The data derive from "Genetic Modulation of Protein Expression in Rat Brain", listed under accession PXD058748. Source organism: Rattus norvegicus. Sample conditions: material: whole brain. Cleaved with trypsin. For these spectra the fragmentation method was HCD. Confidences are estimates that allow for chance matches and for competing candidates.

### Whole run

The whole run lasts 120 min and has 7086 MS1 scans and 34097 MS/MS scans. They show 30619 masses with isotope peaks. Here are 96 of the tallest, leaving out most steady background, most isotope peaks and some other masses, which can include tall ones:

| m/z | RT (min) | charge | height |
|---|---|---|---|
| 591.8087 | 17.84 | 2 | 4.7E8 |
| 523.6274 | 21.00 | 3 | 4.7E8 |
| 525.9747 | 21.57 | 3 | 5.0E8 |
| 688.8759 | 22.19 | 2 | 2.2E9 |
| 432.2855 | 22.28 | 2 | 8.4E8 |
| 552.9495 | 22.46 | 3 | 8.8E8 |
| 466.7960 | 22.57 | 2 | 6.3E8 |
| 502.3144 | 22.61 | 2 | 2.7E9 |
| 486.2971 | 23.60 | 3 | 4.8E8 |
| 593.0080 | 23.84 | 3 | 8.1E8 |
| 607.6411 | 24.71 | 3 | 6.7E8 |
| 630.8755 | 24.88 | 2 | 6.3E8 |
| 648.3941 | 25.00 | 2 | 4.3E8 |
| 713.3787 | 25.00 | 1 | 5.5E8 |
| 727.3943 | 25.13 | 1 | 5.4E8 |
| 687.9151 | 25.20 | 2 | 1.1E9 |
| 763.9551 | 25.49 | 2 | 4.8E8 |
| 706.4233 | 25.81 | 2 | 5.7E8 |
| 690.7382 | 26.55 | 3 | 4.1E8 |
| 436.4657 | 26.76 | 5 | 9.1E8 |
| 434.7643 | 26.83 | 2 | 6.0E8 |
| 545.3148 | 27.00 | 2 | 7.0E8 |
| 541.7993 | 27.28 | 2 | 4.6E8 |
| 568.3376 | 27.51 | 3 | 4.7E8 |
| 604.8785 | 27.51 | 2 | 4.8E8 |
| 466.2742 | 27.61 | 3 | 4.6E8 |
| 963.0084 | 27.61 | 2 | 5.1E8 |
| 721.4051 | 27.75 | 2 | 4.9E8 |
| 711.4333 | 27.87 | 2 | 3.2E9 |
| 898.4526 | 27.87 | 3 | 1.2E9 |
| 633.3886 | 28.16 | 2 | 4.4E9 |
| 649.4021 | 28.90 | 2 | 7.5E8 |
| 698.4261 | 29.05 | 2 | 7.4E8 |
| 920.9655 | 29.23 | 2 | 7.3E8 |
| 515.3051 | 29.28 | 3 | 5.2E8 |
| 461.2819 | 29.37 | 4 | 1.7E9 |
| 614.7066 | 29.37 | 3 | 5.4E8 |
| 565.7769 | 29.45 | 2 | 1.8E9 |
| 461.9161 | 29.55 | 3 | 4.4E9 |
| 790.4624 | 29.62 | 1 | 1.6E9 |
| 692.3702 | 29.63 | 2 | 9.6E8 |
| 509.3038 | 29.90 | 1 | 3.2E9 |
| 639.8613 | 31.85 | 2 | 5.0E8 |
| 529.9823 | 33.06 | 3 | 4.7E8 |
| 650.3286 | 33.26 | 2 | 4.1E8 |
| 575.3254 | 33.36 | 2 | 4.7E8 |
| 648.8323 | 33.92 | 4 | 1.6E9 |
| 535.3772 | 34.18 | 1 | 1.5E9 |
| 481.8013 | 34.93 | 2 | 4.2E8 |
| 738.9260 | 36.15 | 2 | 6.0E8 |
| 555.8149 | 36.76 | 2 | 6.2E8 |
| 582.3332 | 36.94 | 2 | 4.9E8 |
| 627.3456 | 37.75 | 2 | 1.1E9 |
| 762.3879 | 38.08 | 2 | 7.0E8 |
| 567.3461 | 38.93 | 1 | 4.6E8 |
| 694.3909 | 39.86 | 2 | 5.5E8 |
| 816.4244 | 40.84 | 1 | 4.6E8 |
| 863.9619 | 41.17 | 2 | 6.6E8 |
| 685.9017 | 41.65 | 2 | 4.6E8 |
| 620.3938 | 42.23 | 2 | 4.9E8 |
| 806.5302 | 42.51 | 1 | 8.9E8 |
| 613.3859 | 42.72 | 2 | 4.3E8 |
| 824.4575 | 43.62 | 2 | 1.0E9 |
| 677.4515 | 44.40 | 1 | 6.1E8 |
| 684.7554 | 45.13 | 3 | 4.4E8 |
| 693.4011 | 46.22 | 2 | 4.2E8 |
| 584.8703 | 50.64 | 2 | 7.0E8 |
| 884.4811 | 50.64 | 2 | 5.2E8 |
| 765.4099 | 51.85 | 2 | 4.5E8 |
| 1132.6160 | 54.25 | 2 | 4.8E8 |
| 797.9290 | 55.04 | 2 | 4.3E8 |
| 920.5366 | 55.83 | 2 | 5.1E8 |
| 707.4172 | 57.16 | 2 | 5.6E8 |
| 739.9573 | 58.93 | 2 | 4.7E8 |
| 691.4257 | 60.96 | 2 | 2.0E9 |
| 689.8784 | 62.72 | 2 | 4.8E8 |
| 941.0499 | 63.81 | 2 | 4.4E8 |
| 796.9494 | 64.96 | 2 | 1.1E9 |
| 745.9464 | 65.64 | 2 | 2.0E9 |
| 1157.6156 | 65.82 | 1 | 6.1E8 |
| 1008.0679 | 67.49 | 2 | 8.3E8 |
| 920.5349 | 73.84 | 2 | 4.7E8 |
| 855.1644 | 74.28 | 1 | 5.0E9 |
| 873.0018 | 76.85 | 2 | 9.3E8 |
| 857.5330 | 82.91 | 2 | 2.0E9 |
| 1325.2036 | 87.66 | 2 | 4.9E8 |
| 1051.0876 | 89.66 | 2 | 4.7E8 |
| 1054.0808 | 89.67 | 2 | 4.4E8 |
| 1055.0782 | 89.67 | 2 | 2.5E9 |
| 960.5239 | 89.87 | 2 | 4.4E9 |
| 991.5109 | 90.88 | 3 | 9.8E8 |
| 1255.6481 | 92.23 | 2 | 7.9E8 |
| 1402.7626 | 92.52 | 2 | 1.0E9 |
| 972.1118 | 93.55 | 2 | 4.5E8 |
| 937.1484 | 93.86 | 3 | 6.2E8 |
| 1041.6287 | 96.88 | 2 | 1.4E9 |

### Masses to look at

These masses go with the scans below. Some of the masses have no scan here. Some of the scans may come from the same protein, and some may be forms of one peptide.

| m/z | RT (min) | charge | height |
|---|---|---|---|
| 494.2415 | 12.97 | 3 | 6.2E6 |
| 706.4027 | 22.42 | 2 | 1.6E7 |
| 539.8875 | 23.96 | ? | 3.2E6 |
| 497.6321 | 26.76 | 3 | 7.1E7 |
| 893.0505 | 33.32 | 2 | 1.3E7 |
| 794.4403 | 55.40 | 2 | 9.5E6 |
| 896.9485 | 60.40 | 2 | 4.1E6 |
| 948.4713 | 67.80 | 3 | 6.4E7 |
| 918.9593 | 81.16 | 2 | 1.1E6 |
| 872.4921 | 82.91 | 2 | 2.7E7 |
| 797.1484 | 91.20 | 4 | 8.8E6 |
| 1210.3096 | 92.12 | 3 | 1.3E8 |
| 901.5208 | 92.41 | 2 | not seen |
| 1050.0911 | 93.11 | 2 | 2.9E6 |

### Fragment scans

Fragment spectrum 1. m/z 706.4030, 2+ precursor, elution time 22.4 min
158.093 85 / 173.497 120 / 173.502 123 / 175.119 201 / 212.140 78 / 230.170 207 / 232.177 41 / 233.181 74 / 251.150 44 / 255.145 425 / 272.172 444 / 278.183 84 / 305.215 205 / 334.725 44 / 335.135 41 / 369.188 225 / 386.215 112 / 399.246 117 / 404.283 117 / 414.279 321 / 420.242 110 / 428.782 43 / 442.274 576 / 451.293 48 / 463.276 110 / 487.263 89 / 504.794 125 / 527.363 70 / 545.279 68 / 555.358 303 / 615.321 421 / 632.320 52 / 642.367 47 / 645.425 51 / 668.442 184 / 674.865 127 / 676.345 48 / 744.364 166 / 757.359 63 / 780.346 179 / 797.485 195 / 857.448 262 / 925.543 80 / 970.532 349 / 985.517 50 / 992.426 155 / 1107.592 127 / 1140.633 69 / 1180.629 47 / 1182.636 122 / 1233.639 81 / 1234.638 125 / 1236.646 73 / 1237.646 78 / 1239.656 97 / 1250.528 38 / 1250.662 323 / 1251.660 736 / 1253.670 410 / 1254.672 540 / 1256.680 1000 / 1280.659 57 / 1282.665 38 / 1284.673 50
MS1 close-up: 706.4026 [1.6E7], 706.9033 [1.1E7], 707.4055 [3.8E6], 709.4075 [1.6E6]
Matches:
#1 [+304.2071]-HLLEQTNPR, very high, 99%
Source protein: Methylthioribose-1-phosphate isomerase (Mri1, Q5HZE4)
Fragment annotation:
158.093: y1-NH3
175.119: y1
255.145: y2-NH3
272.172: y2
305.215: intact tag
369.188: y3-NH3
386.215: y3
399.246: b4++
414.279: a1
442.274: b1
463.276: b5++
487.263: y4
504.794: b6-H2O++
527.363: a2
555.358: b2
615.321: y5
668.442: b3
744.364: y6
797.485: b4
857.448: y7
925.543: b5
970.532: y8
1140.633: b7

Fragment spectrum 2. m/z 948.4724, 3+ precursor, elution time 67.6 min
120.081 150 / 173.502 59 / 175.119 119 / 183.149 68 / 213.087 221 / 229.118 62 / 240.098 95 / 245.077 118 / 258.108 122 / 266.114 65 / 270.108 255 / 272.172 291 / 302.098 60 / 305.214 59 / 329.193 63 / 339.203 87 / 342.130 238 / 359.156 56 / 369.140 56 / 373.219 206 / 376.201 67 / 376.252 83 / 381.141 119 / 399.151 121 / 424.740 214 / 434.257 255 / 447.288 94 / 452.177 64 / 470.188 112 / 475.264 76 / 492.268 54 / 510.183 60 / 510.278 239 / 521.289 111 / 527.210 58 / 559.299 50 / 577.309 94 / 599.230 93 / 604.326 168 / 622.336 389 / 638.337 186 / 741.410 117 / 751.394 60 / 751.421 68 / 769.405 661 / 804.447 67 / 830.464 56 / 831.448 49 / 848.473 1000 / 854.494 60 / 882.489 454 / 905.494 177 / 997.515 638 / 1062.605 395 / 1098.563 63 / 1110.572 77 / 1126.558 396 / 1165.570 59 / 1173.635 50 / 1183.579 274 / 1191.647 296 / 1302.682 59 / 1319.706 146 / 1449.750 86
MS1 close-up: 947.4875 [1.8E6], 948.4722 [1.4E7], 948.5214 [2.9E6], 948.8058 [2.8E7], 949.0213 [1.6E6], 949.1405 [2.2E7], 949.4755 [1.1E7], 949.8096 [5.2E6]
Matches:
#1 [+304.2071]-ESTFLDEGPDEQEITPLQHTPR, very high, 99%
Source protein: Microtubule-associated protein 1A (Map1a, P34926)
Fragment annotation:
120.081: imm. F
175.119: y1
213.087: internal PD
229.118: internal LD
240.098: internal EQ-H2O
245.077: internal DE
258.108: internal EQ
270.108: internal GPD
272.172: y2
302.098: internal DEG
305.214: intact tag
339.203: internal PLQ
342.130: internal PDE
373.219: y3
399.151: internal DEGP
424.740: y7++
434.257: b1
470.188: internal PDEQ
475.264: y8++
492.268: y4-H2O
510.278: y4
521.289: b2
577.309: internal PLQHT
599.230: internal PDEQE
604.326: b3-H2O
622.336: b3
638.337: y5
741.410: a4
751.394: b4-H2O
751.421: y6
769.405: b4
830.464: y7-H2O
831.448: y7-NH3
848.473: y7
854.494: a5
882.489: b5
997.515: b6
1062.605: y9
1098.563: a7
1126.558: b7
1165.570: b8-H2O
1173.635: y10-H2O
1183.579: b8
1191.647: y10
1302.682: y11-NH3
1319.706: y11

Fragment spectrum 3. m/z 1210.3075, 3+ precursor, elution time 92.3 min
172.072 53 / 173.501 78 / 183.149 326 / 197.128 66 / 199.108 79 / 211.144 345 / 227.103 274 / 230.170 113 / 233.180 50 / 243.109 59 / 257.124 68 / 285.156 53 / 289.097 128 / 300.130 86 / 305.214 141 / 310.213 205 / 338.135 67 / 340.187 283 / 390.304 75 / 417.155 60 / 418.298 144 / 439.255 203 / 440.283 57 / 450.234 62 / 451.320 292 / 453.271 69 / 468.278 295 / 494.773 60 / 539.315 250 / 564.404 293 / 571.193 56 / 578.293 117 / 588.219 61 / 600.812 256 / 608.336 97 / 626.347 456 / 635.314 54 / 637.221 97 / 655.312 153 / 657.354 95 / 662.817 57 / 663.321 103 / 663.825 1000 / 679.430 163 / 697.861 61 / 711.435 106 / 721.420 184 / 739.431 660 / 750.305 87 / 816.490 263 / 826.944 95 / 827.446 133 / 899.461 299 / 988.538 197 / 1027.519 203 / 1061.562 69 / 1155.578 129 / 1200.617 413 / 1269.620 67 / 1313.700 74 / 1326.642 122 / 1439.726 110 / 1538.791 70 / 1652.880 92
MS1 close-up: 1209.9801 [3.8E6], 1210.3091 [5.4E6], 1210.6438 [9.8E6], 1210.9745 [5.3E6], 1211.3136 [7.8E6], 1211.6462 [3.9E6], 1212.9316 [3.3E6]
Matches:
#1 [+304.2071]-YASIC[+57.0215]QQNGIVPIVEPEILPDGDHDLK[+304.2071], very high, 99%
Source protein: Fructose-bisphosphate aldolase A (Aldoa, P05065) (or a close relative)
Fragment annotation:
172.072: internal NG
183.149: internal PI-CO
197.128: internal VP
199.108: internal EP-CO
211.144: internal PI
227.103: internal EP
243.109: internal QN
257.124: internal QQ
285.156: internal NGI
289.097: internal C[+57.0215]Q
300.130: internal QNG
305.214: intact tag
310.213: internal IVP
340.187: internal PEI
417.155: internal C[+57.0215]QQ
439.255: internal PIVE
440.283: a1
451.320: y1
453.271: internal PEIL
468.278: b1
494.773: y6++
539.315: b2
564.404: y2
600.812: y8++
608.336: b3-H2O
626.347: b3
637.221: internal PDGDHD
657.354: y9++
679.430: y3
711.435: a4
721.420: b4-H2O
739.431: b4
816.490: y4
826.944: y12++
827.446: y12++ 13C
899.461: b5
988.538: y6
1027.519: b6
1155.578: b7
1200.617: y8
1269.620: b8
1313.700: y9
1326.642: b9
1439.726: b10
1538.791: b11
1652.880: y12

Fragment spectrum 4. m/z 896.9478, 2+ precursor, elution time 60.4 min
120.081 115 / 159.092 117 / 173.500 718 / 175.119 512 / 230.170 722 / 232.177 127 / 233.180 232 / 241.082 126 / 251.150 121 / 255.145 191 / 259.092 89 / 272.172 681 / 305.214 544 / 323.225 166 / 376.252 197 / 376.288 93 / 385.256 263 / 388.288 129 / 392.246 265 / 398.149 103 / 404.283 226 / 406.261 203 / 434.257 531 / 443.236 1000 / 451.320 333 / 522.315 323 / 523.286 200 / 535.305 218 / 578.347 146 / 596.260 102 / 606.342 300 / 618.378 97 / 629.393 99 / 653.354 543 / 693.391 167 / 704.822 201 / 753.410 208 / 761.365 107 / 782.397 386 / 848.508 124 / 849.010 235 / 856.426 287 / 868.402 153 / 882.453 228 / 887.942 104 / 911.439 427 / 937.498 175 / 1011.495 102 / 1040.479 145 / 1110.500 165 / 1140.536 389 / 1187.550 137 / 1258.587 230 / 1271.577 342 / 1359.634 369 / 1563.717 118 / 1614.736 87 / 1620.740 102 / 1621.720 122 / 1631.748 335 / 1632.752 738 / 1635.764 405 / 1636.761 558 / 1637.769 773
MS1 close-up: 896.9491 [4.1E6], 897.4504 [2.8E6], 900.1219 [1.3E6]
Matches:
#1 [+304.2071]-ETAFEEEMHLPR, very high, 99%
Source protein: Gprc5b protein (Gprc5b, B2RZ13)
Fragment annotation:
120.081: imm. F
175.119: y1
241.082: internal EE-H2O
251.150: internal HL
255.145: y2-NH3
259.092: internal EE
272.172: y2
305.214: intact tag
385.256: y3
398.149: internal EMH
406.261: a1
434.257: b1
522.315: y4
535.305: b2
578.347: a3
606.342: b3
653.354: y5
704.822: b9++
753.410: b4
761.365: b10++
782.397: y6
882.453: b5
887.942: precursor-H2O++
911.439: y7
1011.495: b6
1040.479: y8
1140.536: b7
1187.550: y9
1258.587: y10
1271.577: b8
1359.634: y11

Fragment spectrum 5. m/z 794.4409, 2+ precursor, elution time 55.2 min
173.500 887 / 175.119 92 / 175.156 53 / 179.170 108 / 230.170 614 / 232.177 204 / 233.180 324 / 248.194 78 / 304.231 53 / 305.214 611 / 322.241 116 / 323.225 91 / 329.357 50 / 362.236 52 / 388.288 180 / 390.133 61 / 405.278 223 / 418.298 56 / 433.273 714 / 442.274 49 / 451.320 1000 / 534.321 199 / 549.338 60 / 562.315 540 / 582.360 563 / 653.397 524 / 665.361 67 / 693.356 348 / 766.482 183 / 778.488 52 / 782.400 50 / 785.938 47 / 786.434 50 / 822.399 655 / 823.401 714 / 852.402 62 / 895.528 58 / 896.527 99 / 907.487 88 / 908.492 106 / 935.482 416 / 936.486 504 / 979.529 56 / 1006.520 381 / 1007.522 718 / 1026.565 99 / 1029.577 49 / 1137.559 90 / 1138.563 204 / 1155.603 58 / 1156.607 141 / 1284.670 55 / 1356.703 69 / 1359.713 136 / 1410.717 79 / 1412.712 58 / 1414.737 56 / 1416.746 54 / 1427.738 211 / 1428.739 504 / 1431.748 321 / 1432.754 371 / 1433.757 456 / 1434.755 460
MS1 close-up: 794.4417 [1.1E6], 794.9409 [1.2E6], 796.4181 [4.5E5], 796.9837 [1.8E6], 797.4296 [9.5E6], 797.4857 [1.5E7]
Matches:
#1 [+304.2071]-QEMELAMK[+304.2071], very high, 99%
Source protein: Protein RUFY3 (Rufy3, Q5FVJ0)
Fragment annotation:
305.214: intact tag
390.133: internal EME
405.278: a1
433.273: b1
451.320: y1
534.321: a2
562.315: b2
582.360: y2
653.397: y3
665.361: a3
693.356: b3
766.482: y4
822.399: b4
895.528: y5
907.487: a5
935.482: b5
1006.520: b6
1026.565: y6
1137.559: b7
1155.603: y7

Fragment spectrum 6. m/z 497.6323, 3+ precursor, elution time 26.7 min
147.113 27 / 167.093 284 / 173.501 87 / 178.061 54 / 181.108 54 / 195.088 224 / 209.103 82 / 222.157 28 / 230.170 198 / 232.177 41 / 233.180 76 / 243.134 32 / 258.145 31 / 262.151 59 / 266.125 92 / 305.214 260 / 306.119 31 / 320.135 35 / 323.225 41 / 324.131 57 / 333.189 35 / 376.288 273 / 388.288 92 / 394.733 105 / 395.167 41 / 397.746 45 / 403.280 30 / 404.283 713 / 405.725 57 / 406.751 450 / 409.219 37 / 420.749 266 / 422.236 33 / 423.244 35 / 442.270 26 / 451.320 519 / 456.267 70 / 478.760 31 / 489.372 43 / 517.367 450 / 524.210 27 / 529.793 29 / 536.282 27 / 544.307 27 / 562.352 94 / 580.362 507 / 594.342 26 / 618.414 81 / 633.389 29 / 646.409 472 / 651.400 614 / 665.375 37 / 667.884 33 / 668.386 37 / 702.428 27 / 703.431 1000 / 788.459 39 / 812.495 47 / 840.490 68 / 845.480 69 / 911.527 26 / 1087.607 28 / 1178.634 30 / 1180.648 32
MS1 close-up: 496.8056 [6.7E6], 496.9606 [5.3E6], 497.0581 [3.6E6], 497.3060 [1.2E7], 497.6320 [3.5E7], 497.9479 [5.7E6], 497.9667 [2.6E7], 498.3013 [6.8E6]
Matches:
#1 [+304.2071]-VLEGHAEK[+304.2071], very high, 99%
Source protein: Lupus La protein homolog (Ssb, P38656)
Fragment annotation:
167.093: internal GH-CO
181.108: internal HA-CO
195.088: internal GH
209.103: internal HA
243.134: internal LE
266.125: internal GHA
305.214: intact tag
306.119: internal EGH-H2O
324.131: internal EGH
376.288: a1
394.733: y4++
395.167: internal EGHA
404.283: b1
420.749: b5++
423.244: y5++
451.320: y1
456.267: b6++
478.760: y6-H2O++
489.372: a2
517.367: b2
544.307: y7++
562.352: y2-H2O
580.362: y2
618.414: a3
633.389: y3-H2O
646.409: b3
651.400: y3
703.431: b4
788.459: y4
812.495: a5
840.490: b5
845.480: y5
911.527: b6
1087.607: y7

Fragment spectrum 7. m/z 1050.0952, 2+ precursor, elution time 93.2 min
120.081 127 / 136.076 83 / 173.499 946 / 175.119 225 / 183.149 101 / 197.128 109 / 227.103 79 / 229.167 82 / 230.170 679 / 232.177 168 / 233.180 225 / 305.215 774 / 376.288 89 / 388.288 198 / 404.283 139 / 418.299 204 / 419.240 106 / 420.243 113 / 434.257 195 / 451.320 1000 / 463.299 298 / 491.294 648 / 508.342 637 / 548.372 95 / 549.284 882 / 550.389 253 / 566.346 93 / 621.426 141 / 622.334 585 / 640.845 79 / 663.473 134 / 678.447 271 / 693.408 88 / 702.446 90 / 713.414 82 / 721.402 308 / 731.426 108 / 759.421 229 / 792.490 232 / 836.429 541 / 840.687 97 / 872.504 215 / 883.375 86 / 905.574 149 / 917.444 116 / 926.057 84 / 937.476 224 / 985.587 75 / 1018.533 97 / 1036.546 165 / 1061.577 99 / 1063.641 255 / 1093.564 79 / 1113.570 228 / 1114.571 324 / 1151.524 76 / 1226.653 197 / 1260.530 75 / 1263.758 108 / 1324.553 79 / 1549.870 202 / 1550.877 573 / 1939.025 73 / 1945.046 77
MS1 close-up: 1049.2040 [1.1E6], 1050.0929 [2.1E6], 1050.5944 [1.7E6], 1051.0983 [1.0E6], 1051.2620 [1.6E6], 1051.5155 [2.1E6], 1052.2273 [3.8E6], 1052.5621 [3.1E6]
Matches:
#1 [+304.2071]-WMVDTVGTLNGLGK[+304.2071], very high, 99%
Source protein: Solute carrier family 7, member 14 (Slc7a14, D3ZSU3)
Fragment annotation:
305.215: intact tag
451.320: y1
463.299: a1
491.294: b1
508.342: y2
621.426: y3
622.334: b2
678.447: y4
693.408: a3
721.402: b3
792.490: y5
836.429: b4
905.574: y6
937.476: b5
1018.533: b6-H2O
1036.546: b6
1063.641: y8
1093.564: b7
1263.758: y10

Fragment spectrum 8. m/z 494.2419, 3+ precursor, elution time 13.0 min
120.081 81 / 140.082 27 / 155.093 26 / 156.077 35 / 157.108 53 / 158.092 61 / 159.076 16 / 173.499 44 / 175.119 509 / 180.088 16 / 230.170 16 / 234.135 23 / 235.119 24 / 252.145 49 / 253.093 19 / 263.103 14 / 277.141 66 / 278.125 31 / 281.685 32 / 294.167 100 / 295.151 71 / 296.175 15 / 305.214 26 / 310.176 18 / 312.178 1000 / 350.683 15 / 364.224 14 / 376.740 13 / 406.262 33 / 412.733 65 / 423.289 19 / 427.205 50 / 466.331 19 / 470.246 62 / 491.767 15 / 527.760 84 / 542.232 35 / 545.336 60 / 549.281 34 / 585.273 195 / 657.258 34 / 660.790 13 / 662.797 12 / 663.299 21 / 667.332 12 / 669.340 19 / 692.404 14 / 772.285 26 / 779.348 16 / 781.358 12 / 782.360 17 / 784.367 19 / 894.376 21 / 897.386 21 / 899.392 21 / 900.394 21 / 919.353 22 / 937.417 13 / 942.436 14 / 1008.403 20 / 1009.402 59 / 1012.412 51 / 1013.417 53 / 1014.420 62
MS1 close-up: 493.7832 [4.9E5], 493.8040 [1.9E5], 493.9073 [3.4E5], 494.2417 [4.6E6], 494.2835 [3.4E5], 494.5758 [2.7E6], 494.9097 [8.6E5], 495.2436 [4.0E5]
Matches:
#1 [+304.2071]-TRFDDDDHR, very high, 99%
Source protein: Lupus La protein homolog (Ssb, P38656)
Fragment annotation:
120.081: imm. F
157.108: y1-H2O
158.092: y1-NH3
175.119: y1
253.093: internal DH
263.103: y4-NH3++
281.685: b2++
294.167: y2-H2O
295.151: y2-NH3
305.214: intact tag
312.178: y2
406.262: b1
412.733: b4++
427.205: y3
470.246: b5++
527.760: b6++
542.232: y4
545.336: b2-NH3
585.273: b7++
657.258: y5
692.404: b3-NH3
772.285: y6
919.353: y7

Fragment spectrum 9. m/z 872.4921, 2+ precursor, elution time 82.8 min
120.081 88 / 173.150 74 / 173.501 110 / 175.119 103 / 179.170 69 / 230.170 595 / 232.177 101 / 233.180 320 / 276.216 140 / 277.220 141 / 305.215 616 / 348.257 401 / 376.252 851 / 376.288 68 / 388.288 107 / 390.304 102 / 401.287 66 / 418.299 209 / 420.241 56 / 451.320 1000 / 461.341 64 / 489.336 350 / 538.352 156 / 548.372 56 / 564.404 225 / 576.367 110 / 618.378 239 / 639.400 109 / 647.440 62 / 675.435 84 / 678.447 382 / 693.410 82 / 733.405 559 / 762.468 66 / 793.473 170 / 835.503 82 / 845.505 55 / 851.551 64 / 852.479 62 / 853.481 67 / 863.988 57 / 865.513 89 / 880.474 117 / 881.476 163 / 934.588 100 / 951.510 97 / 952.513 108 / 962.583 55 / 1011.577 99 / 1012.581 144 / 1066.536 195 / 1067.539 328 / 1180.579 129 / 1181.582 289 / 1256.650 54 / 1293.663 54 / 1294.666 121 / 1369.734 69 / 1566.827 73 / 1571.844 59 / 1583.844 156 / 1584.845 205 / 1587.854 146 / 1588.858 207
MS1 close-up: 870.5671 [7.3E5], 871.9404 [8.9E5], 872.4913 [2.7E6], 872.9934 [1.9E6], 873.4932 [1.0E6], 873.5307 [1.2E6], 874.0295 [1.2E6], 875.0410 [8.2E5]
Matches:
#1 [+304.2071]-ALEDFADNIK[+304.2071], very high, 99%
Source protein: Exocyst complex component 7 (Exoc7, O54922)
Fragment annotation:
120.081: imm. F
305.215: intact tag
348.257: a1
376.252: b1
451.320: y1
461.341: a2
489.336: b2
564.404: y2
618.378: b3
678.447: y3
733.405: b4
793.473: y4
852.479: a5
853.481: a5 13C
880.474: b5
951.510: b6
952.513: b6 13C
1011.577: y6
1066.536: b7
1180.579: b8
1293.663: b9

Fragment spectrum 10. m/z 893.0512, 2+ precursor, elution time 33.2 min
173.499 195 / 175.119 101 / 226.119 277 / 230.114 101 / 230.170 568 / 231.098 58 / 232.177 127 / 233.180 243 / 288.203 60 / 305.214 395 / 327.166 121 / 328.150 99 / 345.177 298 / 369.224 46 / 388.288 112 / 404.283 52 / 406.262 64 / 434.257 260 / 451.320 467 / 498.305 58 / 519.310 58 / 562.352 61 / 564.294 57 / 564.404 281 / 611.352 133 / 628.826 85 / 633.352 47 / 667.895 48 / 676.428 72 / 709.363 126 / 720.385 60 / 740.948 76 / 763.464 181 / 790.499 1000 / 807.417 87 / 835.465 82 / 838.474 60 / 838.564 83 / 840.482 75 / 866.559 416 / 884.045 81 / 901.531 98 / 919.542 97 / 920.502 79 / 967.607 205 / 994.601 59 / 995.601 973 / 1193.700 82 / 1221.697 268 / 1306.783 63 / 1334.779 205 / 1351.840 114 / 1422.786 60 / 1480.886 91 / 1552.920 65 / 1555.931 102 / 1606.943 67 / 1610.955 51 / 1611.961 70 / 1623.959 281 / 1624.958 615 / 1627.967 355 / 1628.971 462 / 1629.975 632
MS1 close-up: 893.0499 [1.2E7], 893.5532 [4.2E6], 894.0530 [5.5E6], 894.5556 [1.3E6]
Matches:
#1 [+304.2071]-EK[+304.2071]EPELK[+304.2071], high, 90%
Source protein: Microtubule-associated protein 1A (Map1a, P34926)
Fragment annotation:
305.214: intact tag
406.262: a1
434.257: b1
451.320: y1
562.352: internal K[+304.2071]E
564.404: y2
611.352: b5++
667.895: b6++
676.428: y6++
790.499: y4
838.564: a2
866.559: b2
884.045: precursor-H2O++
901.531: y5-H2O
919.542: y5
967.607: a3
995.601: b3
1193.700: a5
1221.697: b5
1306.783: a6
1334.779: b6
1351.840: y6

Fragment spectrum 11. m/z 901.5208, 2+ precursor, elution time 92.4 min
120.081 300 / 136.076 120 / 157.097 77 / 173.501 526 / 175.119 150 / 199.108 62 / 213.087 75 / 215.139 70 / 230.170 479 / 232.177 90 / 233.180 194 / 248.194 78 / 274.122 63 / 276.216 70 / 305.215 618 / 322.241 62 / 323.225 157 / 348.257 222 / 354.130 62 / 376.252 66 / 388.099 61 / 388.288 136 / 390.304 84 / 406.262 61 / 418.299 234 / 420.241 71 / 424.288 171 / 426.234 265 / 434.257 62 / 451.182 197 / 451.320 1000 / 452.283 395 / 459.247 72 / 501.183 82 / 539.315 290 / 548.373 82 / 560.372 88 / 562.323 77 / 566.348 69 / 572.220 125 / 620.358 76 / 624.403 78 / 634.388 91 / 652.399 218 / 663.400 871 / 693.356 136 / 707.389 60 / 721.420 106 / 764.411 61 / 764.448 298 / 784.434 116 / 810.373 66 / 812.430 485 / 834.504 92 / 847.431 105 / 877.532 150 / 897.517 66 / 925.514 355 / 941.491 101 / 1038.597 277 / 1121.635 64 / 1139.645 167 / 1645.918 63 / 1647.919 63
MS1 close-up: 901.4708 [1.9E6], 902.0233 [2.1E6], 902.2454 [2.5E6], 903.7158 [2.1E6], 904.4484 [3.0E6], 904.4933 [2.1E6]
Matches:
#1 [+304.2071]-FSLC[+57.0215]ILTPDK[+304.2071], very high, 99%
Source protein: Myosin phosphatase Rho interacting protein (Mprip, A0A0G2JUR5)
Fragment annotation:
120.081: imm. F
199.108: internal TP
213.087: internal PD
215.139: internal LT
274.122: internal LC[+57.0215]
305.215: intact tag
424.288: a1
451.320: y1
452.283: b1
539.315: b2
566.348: y2
624.403: a3
634.388: b3-H2O
652.399: b3
663.400: y3
764.448: y4
784.434: a4
812.430: b4
877.532: y5
897.517: a5
925.514: b5
1038.597: b6
1121.635: b7-H2O
1139.645: b7

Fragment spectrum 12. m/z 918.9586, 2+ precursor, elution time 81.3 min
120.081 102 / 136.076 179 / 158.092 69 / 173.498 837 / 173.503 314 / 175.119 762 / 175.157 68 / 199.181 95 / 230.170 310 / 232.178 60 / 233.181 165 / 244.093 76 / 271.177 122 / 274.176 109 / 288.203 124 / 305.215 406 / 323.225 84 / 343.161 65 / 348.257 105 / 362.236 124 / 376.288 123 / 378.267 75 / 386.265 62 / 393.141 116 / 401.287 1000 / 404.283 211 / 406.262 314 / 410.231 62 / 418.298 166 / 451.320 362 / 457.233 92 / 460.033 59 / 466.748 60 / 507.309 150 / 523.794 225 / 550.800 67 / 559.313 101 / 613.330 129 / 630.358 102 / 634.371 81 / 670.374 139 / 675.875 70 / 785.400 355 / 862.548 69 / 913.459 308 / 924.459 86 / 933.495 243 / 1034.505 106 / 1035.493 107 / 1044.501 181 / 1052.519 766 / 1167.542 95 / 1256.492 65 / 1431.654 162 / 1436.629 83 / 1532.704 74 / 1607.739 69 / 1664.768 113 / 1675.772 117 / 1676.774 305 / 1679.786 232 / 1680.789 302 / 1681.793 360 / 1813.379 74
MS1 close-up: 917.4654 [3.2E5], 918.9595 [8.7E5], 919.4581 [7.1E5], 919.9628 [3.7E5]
Matches:
#1 [+304.2071]-TTYDQMYNDLLR, very high, 99%
Source protein: RNA polymerase II subunit A C-terminal domain phosphatase SSU72 (Ssu72, Q4KLK9)
Fragment annotation:
136.076: imm. Y
158.092: y1-NH3
175.119: y1
244.093: internal DQ
271.177: y2-NH3
288.203: y2
305.215: intact tag
343.161: internal NDL
378.267: a1
393.141: internal YND
401.287: y3
406.262: b1
507.309: b2
613.330: y5-NH3
630.358: y5
670.374: b3
785.400: b4
913.459: b5
924.459: y7
1034.505: y8-H2O
1035.493: y8-NH3
1044.501: b6
1052.519: y8
1167.542: y9
1431.654: y11
1436.629: b9
1532.704: b10-NH3

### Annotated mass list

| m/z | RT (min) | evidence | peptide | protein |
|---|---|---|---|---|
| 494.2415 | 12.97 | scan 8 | [+304.2071]-TRFDDDDHR | Ssb |
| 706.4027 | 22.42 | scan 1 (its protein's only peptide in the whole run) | [+304.2071]-HLLEQTNPR | Mri1 (rests on one peptide) |
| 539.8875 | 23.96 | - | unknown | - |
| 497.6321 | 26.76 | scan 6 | [+304.2071]-VLEGHAEK[+304.2071] | Ssb |
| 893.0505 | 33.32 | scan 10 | [+304.2071]-EK[+304.2071]EPELK[+304.2071] | Map1a |
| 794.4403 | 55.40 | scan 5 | [+304.2071]-QEMELAMK[+304.2071] | Rufy3 |
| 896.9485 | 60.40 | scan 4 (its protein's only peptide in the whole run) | [+304.2071]-ETAFEEEMHLPR | Gprc5b (rests on one peptide) |
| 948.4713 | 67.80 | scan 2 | [+304.2071]-ESTFLDEGPDEQEITPLQHTPR | Map1a |
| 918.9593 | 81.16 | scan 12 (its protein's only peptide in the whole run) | [+304.2071]-TTYDQMYNDLLR | Ssu72 (rests on one peptide) |
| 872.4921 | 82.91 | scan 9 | [+304.2071]-ALEDFADNIK[+304.2071] | Exoc7 |
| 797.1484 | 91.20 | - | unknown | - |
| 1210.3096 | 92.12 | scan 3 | [+304.2071]-YASIC[+57.0215]QQNGIVPIVEPEILPDGDHDLK[+304.2071] | Aldoa (or a close relative) |
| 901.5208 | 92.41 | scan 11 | [+304.2071]-FSLC[+57.0215]ILTPDK[+304.2071] | Mprip |
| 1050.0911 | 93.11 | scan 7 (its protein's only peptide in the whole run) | [+304.2071]-WMVDTVGTLNGLGK[+304.2071] | Slc7a14 (rests on one peptide) |

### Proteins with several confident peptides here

- Scans 2 and 10: 2 peptides of Microtubule-associated protein 1A (Map1a, P34926). These scans cover residues 1325-1331 and 1693-1714 of its 2774 residues.
- Scans 6 and 8: 2 peptides of Lupus La protein homolog (Ssb, P38656). These scans cover residues 304-311 and 377-385 of its 415 residues.